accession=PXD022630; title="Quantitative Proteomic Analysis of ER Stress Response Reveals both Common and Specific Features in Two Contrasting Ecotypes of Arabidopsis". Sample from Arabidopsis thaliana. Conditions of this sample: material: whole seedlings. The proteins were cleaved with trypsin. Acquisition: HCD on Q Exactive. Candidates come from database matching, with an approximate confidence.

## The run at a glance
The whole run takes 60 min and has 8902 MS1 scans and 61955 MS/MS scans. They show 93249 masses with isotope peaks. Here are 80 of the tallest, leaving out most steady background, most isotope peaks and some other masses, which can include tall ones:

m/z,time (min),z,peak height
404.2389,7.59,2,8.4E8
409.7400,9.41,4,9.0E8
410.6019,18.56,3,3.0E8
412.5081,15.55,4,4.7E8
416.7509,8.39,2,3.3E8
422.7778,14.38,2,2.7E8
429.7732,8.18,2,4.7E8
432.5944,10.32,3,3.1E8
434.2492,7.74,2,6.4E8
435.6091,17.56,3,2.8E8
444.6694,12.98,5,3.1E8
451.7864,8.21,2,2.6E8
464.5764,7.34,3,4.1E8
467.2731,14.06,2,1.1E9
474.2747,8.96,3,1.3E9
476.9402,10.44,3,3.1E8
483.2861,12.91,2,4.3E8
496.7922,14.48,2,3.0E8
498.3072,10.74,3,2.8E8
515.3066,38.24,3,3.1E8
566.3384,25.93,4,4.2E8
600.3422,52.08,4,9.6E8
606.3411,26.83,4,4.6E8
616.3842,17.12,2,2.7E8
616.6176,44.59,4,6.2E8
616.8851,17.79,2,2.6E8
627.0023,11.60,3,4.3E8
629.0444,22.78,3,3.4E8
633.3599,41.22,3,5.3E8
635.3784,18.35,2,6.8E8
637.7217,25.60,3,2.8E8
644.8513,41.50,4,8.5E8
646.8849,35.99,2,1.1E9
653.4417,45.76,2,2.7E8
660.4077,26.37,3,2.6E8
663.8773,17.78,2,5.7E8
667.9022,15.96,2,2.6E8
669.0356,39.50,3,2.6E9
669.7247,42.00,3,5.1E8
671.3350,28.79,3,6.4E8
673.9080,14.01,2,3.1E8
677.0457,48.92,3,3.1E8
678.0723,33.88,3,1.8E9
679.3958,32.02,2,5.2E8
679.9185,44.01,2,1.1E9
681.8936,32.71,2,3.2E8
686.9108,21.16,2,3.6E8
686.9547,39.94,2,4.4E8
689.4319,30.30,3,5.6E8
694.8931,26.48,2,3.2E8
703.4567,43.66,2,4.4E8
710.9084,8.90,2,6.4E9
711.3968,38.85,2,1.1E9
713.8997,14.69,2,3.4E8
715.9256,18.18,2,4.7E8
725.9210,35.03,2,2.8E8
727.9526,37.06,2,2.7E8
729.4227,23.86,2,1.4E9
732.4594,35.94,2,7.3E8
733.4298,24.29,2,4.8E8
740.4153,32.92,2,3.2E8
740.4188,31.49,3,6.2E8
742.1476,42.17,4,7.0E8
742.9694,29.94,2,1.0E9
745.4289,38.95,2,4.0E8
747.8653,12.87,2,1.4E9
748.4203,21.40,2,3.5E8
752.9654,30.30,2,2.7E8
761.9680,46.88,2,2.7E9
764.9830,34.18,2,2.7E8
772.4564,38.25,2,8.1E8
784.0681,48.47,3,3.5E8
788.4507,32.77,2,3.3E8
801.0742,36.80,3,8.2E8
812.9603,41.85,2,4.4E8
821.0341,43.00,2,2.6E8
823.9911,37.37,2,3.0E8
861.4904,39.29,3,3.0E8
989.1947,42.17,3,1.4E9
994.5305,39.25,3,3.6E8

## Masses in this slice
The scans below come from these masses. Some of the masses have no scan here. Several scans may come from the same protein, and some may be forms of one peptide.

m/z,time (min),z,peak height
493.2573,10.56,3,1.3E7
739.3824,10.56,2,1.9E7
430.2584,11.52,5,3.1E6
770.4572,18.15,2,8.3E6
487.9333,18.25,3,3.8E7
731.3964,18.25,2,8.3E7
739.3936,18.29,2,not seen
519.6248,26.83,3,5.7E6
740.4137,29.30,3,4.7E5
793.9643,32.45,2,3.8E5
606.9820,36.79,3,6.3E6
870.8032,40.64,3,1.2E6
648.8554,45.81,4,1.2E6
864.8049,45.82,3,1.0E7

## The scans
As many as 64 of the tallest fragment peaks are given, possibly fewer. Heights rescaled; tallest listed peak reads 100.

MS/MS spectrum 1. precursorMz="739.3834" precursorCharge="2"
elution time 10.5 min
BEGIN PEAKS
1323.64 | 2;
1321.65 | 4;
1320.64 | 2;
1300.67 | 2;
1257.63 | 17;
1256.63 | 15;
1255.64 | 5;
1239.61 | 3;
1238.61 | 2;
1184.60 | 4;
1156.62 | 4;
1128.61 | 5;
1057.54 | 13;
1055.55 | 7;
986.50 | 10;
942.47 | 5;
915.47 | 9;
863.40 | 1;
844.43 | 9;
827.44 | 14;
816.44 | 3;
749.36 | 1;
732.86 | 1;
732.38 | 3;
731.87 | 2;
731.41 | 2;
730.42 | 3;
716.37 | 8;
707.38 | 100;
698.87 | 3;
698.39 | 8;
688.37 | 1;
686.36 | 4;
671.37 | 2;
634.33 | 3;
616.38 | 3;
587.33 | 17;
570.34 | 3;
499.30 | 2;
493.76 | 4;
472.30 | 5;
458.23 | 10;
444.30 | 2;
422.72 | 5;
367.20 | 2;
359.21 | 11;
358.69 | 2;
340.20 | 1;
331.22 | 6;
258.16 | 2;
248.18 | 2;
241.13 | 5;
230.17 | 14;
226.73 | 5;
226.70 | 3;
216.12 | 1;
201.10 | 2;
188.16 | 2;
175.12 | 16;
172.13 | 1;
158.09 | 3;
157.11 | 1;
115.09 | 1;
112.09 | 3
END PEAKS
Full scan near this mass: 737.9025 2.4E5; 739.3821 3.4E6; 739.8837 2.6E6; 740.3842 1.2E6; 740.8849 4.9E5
Proposed peptides:
* [+229.1629]-ELDEQAAAVM[+15.9949]R (confidence 0.99)
Protein: AT4g32260/F10M6_100 (PDE334, Q42139)
Identified fragments: 175.12 (y1), 359.21 (b1), 472.30 (b2), 587.33 (b3), 716.37 (b4), 844.43 (b5), 915.47 (b6), 986.50 (b7), 1057.54 (b8), 1156.62 (b9), 157.11 (y1-18), 158.09 (y1-17), 258.16 (y2-64), 499.30 (y5-64), 570.34 (y6-64), 698.39 (y7-64), 827.44 (y8-64), 942.47 (y9-64), 1055.55 (y10-64), 331.22 (a1), 444.30 (a2), 688.37 (a4), 816.44 (a5), 1128.61 (a9), 707.38 (precursor-64(2+)), 112.09 (immonium R-17), 230.17 (tag ion)

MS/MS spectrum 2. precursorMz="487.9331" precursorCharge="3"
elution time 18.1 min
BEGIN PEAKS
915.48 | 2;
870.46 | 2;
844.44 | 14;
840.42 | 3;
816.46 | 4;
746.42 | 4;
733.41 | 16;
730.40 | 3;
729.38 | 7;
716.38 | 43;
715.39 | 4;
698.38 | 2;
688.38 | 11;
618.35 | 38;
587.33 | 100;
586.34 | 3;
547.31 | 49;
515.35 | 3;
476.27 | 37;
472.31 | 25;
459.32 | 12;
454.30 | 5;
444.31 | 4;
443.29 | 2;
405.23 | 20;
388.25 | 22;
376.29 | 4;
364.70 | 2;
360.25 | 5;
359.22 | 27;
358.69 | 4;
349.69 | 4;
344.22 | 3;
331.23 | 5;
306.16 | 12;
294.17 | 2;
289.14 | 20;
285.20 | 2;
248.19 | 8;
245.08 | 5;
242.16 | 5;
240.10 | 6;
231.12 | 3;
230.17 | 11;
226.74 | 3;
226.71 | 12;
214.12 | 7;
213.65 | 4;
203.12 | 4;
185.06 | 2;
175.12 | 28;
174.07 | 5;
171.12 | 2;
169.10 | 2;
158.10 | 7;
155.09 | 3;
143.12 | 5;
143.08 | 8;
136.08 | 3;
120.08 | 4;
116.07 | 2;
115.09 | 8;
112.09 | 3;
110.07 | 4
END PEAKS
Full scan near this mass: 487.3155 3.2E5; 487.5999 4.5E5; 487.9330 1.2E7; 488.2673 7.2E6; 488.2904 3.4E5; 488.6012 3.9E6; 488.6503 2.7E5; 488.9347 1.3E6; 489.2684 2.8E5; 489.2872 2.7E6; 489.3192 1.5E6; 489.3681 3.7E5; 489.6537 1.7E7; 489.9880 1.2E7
Relative to scan 1, this peptide measures about 15.97 Da lighter. The peaks in common include that scan's b1, b2, b3, b4, b5, b6 and y1.
Proposed peptides:
* [+229.1629]-ELDEQAAAVMR (confidence 0.99)
Protein: AT4g32260/F10M6_100 (PDE334, Q42139)
Identified fragments: 175.12 (y1), 306.16 (y2), 405.23 (y3), 476.27 (y4), 547.31 (y5), 618.35 (y6), 746.42 (y7), 359.22 (b1), 472.31 (b2), 587.33 (b3), 716.38 (b4), 844.44 (b5), 915.48 (b6), 158.10 (y1-17), 289.14 (y2-17), 729.38 (y7-17), 454.30 (b2-18), 331.23 (a1), 444.31 (a2), 688.38 (a4), 816.46 (a5), 115.09 (int(AA-28)), 143.08 (int(AA)), 143.12 (int(AV-28)), 171.12 (int(AV)), 203.12 (int(VM-28)), 214.12 (int(AAA)), 231.12 (int(VM)), 242.16 (int(AAV)), 245.08 (int(DE)), 112.09 (immonium R-17), 230.17 (tag ion), 730.40 (y7-17 iso1)

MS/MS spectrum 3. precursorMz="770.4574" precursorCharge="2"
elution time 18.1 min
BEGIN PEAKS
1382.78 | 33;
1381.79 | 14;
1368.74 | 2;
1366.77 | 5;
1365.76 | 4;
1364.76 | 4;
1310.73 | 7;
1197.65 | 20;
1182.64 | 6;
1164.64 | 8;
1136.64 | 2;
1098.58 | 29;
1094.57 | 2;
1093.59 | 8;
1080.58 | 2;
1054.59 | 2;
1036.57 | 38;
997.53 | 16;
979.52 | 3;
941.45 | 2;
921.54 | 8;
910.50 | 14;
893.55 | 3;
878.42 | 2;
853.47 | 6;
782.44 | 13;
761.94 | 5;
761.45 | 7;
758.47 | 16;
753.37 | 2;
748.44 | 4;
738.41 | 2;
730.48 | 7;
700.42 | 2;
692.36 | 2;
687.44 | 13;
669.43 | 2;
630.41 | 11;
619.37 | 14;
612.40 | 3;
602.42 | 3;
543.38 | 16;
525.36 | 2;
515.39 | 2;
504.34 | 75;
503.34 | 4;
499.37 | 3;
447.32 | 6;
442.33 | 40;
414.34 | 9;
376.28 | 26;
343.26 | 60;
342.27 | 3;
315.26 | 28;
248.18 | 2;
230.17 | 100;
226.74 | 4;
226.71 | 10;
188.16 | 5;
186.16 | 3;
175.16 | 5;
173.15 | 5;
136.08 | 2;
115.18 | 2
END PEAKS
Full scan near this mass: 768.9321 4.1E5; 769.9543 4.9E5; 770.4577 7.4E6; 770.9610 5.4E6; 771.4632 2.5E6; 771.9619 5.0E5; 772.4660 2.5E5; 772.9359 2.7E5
Proposed peptides:
* [+229.1629]-LVTSGAYDGAK[+229.1629] (confidence 0.99)
Protein: Peptidyl-prolyl cis-trans isomerase CYP37, chloroplastic (CYP37, P82869)
Identified fragments: 376.28 (y1), 447.32 (y2), 504.34 (y3), 619.37 (y4), 782.44 (y5), 853.47 (y6), 910.50 (y7), 997.53 (y8), 1098.58 (y9), 1197.65 (y10), 343.26 (b1), 442.33 (b2), 543.38 (b3), 630.41 (b4), 687.44 (b5), 758.47 (b6), 921.54 (b7), 1036.57 (b8), 1093.59 (b9), 1164.64 (b10), 979.52 (y8-18), 1080.58 (y9-18), 525.36 (b3-18), 612.40 (b4-18), 669.43 (b5-18), 315.26 (a1), 414.34 (a2), 515.39 (a3), 602.42 (a4), 730.48 (a6), 893.55 (a7), 1136.64 (a10), 761.45 (precursor-18(2+)), 761.94 (precursor-17(2+)), 136.08 (immonium Y), 230.17 (tag ion)

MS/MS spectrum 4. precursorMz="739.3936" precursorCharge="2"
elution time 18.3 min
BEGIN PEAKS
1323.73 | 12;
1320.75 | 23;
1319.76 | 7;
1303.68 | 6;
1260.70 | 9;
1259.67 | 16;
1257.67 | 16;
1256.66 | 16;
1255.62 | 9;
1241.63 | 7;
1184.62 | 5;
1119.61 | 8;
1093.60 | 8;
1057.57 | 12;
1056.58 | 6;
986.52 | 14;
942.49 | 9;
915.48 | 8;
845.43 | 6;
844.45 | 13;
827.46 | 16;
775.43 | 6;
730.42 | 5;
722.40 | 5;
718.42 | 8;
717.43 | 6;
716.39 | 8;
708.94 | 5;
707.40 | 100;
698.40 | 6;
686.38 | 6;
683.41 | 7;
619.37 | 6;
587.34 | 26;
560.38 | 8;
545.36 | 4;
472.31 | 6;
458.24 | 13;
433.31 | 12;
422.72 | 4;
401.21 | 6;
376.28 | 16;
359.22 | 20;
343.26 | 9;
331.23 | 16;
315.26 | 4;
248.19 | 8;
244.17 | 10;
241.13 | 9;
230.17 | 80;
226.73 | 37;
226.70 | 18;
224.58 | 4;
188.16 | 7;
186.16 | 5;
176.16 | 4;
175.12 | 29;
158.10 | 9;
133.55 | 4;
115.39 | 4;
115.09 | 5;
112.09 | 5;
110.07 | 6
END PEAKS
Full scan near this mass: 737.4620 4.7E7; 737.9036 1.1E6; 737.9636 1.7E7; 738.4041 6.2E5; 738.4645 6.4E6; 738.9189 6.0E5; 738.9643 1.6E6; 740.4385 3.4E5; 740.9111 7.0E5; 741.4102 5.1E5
The same precursor as scan 1, but 8 min later. The peaks in common include that scan's b1, b2, b3, b5, b6, b7 and y1.
Proposed peptides:
* [+229.1629]-ELDEQAAAVM[+15.9949]R (confidence 0.99)
Protein: AT4g32260/F10M6_100 (PDE334, Q42139)
Identified fragments: 175.12 (y1), 359.22 (b1), 472.31 (b2), 587.34 (b3), 716.39 (b4), 844.45 (b5), 915.48 (b6), 986.52 (b7), 1057.57 (b8), 1303.68 (b10), 158.10 (y1-17), 827.46 (y8-64), 942.49 (y9-64), 331.23 (a1), 707.40 (precursor-64(2+)), 112.09 (immonium R-17), 230.17 (tag ion)

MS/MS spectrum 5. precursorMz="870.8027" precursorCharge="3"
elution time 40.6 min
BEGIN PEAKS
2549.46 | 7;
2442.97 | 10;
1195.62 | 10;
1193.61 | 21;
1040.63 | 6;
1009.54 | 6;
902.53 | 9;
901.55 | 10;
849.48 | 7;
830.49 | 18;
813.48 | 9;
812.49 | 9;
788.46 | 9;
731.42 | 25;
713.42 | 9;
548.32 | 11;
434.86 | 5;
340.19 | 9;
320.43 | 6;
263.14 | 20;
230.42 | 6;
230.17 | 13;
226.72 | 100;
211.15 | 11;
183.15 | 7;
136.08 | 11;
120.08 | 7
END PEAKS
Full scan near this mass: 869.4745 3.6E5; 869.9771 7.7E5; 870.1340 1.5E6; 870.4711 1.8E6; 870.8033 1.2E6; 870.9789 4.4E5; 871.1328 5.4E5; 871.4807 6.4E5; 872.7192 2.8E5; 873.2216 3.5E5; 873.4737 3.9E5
Proposed peptides:
* [+229.1629]-VESVSVPLEVM[+15.9949]PSGQFEPLYR as its M+2 isotope (confidence 0.90)
Protein: Peptidyl-prolyl cis-trans isomerase CYP37, chloroplastic (CYP37, P82869)
Identified fragments: 548.32 (y4), 1009.54 (y8), 1193.61 (y10), 731.42 (b5), 830.49 (b6), 1040.63 (b8), 713.42 (b5-18), 812.49 (b6-18), 340.19 (int(PLE)), 120.08 (immonium F), 136.08 (immonium Y), 230.17 (tag ion)

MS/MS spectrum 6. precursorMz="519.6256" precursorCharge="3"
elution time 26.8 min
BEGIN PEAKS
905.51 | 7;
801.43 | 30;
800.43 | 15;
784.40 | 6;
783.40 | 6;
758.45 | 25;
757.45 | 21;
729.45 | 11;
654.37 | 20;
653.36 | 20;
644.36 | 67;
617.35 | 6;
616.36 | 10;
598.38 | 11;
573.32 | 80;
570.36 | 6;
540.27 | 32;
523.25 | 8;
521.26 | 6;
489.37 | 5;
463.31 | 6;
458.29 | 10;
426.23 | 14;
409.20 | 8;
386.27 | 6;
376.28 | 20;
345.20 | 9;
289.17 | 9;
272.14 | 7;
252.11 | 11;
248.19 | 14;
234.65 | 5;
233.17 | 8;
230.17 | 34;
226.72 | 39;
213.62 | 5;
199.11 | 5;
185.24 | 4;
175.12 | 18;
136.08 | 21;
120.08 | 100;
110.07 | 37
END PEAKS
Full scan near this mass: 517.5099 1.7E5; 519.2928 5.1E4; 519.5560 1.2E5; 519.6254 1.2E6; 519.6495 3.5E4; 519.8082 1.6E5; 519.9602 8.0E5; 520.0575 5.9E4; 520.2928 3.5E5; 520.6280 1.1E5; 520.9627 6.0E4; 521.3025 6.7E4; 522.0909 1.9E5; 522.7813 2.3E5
Proposed peptides:
* [+229.1629]-DLDAIFINHNR (confidence 0.99)
Protein: Cell wall hydroxyproline-rich glycoprotein (AXX17_At4g21970, A0A178UV52) (or a close relative)
Identified fragments: 175.12 (y1), 289.17 (y2), 426.23 (y3), 213.62 (y3(2+)), 540.27 (y4), 653.36 (y5), 800.43 (y6), 345.20 (b1), 458.29 (b2), 573.32 (b3), 644.36 (b4), 757.45 (b5), 272.14 (y2-17), 409.20 (y3-17), 523.25 (y4-17), 783.40 (y6-17), 616.36 (a4), 729.45 (a5), 252.11 (int(NH)), 110.07 (immonium H), 120.08 (immonium F), 230.17 (tag ion)

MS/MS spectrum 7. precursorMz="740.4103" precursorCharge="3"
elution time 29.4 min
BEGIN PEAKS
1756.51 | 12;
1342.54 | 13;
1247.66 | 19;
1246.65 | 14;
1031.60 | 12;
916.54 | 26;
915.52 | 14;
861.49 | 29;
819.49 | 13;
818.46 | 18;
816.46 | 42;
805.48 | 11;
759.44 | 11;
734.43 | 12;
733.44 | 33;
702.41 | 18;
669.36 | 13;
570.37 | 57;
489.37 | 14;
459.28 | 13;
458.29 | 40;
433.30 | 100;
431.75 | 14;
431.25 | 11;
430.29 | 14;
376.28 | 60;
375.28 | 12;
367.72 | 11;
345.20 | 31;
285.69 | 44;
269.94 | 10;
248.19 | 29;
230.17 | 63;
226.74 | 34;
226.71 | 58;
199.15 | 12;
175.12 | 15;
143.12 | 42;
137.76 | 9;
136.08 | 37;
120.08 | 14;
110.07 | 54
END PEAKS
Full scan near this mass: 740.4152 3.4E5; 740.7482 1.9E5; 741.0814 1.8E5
Proposed peptides:
* [+229.1629]-DLPFGGVGESGIGAYHGK[+229.1629] (confidence 0.50)
* [+229.1629]-DLPFGGVGESGLGAYHGK[+229.1629] (confidence 0.50)
These differ only by I and L, which have the same mass.
Protein: Aldehyde dehydrogenase family 3 member I1, chloroplastic (ALDH3I1, Q8W033)
Identified fragments (top candidate): 376.28 (y1), 433.30 (y2), 570.37 (y3), 285.69 (y3(2+)), 733.44 (y4), 861.49 (y6), 431.25 (y6(2+)), 1031.60 (y8), 1247.66 (y10), 345.20 (b1), 458.29 (b2), 702.41 (b4), 759.44 (b5), 816.46 (b6), 915.52 (b7), 430.29 (a2), 110.07 (immonium H), 120.08 (immonium F), 136.08 (immonium Y), 230.17 (tag ion), 459.28 (b2 iso1), 734.43 (y4 iso1)

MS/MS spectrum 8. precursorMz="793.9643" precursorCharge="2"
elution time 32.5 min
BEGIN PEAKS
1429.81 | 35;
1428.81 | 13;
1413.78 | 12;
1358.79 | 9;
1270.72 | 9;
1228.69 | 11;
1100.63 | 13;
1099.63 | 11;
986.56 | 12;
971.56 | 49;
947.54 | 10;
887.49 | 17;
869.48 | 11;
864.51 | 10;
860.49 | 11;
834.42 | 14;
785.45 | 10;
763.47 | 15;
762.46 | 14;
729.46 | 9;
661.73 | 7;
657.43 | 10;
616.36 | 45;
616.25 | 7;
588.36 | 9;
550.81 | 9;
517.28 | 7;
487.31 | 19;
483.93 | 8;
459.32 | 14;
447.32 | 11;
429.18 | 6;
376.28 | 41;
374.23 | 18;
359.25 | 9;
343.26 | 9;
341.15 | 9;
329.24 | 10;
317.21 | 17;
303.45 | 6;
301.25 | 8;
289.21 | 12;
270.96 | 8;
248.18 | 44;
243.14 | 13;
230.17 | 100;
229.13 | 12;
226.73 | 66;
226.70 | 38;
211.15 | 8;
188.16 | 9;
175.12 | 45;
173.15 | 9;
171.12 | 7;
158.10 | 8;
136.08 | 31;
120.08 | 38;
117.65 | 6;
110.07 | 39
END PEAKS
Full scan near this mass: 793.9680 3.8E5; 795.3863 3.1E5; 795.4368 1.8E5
Proposed peptides:
* [+229.1629]-SGIEPSSVLELAR (confidence 0.99)
Protein: Pyridoxal phosphate homeostasis protein (AXX17_At4g31010, A0A178V151)
Identified fragments: 175.12 (y1), 359.25 (y3), 971.56 (y9), 1100.63 (y10), 550.81 (y10(2+)), 1270.72 (y12), 317.21 (b1), 374.23 (b2), 487.31 (b3), 616.36 (b4), 887.49 (b7), 986.56 (b8), 1099.63 (b9), 1228.69 (b10), 158.10 (y1-17), 229.13 (y2-17), 869.48 (b7-18), 289.21 (a1), 459.32 (a3), 588.36 (a4), 785.45 (precursor-17(2+)), 230.17 (tag ion)

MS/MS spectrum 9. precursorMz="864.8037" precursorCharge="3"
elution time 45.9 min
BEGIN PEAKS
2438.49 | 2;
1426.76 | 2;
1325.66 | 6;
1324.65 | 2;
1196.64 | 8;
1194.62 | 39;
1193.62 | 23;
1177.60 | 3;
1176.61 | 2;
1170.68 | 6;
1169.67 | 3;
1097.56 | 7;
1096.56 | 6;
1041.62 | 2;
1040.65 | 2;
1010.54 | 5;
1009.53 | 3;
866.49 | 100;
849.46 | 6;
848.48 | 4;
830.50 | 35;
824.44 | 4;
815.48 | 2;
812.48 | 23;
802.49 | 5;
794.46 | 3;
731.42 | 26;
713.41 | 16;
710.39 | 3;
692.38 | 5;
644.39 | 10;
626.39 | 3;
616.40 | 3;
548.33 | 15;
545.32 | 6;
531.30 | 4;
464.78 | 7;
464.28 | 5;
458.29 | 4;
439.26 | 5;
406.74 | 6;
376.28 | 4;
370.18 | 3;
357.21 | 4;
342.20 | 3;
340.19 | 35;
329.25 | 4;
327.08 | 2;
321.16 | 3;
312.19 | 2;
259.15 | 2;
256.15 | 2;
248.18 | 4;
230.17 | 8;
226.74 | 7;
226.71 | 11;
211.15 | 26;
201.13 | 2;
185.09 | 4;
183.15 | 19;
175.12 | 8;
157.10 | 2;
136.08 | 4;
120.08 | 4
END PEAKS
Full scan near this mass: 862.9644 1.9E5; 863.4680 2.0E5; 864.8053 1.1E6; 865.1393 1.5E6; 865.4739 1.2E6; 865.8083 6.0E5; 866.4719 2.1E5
Proposed peptides:
* [+229.1629]-VESVSVPLEVMPSGQFEPLYR (confidence 0.99)
Protein: Peptidyl-prolyl cis-trans isomerase CYP37, chloroplastic (CYP37, P82869)
Identified fragments: 175.12 (y1), 548.33 (y4), 824.44 (y6), 1009.53 (y8), 1096.56 (y9), 1193.62 (y10), 1324.65 (y11), 329.25 (b1), 458.29 (b2), 545.32 (b3), 644.39 (b4), 731.42 (b5), 830.50 (b6), 1040.65 (b8), 1169.67 (b9), 321.16 (y2-17), 531.30 (y4-17), 626.39 (b4-18), 713.41 (b5-18), 812.48 (b6-18), 616.40 (a4), 802.49 (a6), 340.19 (int(PLE)), 370.18 (int(PSGQ)), 439.26 (int(VPLE)), 120.08 (immonium F), 136.08 (immonium Y), 230.17 (tag ion), 1097.56 (y9 iso1)

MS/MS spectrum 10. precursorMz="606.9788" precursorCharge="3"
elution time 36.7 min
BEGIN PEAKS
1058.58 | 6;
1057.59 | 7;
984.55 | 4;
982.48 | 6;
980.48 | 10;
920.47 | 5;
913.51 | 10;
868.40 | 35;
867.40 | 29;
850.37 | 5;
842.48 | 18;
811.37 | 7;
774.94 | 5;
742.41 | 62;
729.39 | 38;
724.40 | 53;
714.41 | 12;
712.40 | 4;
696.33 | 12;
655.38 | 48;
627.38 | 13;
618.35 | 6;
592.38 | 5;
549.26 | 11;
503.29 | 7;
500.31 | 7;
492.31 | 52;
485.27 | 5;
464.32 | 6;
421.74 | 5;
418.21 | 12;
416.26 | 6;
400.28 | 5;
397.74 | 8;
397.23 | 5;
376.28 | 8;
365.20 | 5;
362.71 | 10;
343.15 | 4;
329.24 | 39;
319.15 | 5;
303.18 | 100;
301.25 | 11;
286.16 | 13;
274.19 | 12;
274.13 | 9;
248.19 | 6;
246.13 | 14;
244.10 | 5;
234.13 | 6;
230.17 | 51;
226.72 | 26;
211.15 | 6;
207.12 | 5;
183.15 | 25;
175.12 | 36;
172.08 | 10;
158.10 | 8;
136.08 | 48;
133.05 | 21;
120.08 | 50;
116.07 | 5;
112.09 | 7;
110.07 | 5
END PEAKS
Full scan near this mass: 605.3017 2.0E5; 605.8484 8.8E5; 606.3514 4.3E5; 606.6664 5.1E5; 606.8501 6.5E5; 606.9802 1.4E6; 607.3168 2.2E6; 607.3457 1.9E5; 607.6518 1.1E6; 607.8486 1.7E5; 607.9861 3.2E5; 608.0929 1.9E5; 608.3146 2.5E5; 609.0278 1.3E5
Proposed peptides:
* [+229.1629]-VYYSPLGNFMDQR (confidence 0.99)
Protein: AT4g32260/F10M6_100 (PDE334, Q42139)
Identified fragments: 175.12 (y1), 303.18 (y2), 418.21 (y3), 549.26 (y4), 696.33 (y5), 867.40 (y7), 980.48 (y8), 329.24 (b1), 492.31 (b2), 655.38 (b3), 742.41 (b4), 158.10 (y1-17), 286.16 (y2-17), 850.37 (y7-17), 724.40 (b4-18), 301.25 (a1), 464.32 (a2), 627.38 (a3), 714.41 (a4), 172.08 (int(GN)), 183.15 (int(PL-28)), 211.15 (int(PL)), 244.10 (int(DQ)), 319.15 (int(GNF)), 112.09 (immonium R-17), 120.08 (immonium F), 136.08 (immonium Y), 230.17 (tag ion)

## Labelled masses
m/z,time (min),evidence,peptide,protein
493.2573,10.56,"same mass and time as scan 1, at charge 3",[+229.1629]-ELDEQAAAVM[+15.9949]R,PDE334
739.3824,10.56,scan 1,[+229.1629]-ELDEQAAAVM[+15.9949]R,PDE334
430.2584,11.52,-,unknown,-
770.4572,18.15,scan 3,[+229.1629]-LVTSGAYDGAK[+229.1629],CYP37
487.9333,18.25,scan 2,[+229.1629]-ELDEQAAAVMR,PDE334
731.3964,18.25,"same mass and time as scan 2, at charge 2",[+229.1629]-ELDEQAAAVMR,PDE334
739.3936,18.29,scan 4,[+229.1629]-ELDEQAAAVM[+15.9949]R,PDE334
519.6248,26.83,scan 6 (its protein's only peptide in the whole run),[+229.1629]-DLDAIFINHNR,Cell wall hydroxyproline-rich glycoprotein (A0A178UV52) (or a close relative) (rests on one peptide)
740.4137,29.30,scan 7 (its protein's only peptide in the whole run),[+229.1629]-DLPFGGVGESGIGAYHGK[+229.1629] (I or L uncertain),ALDH3I1 (rests on one peptide)
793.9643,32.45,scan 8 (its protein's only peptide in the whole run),[+229.1629]-SGIEPSSVLELAR,Pyridoxal phosphate homeostasis protein (A0A178V151) (rests on one peptide)
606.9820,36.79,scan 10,[+229.1629]-VYYSPLGNFMDQR,PDE334
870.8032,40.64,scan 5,[+229.1629]-VESVSVPLEVM[+15.9949]PSGQFEPLYR as its M+2 isotope,CYP37
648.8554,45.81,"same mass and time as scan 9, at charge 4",[+229.1629]-VESVSVPLEVMPSGQFEPLYR,CYP37
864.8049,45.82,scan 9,[+229.1629]-VESVSVPLEVMPSGQFEPLYR,CYP37

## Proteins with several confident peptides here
- Scans 1, 2, 4 and 10: 2 peptides of AT4g32260/F10M6_100 (PDE334, Q42139). These scans cover residues 105-117 and 137-147 of its 219 residues.
- Scans 3, 5 and 9: 2 peptides of Peptidyl-prolyl cis-trans isomerase CYP37, chloroplastic (CYP37, P82869). These scans cover residues 312-322 and 339-359 of its 466 residues.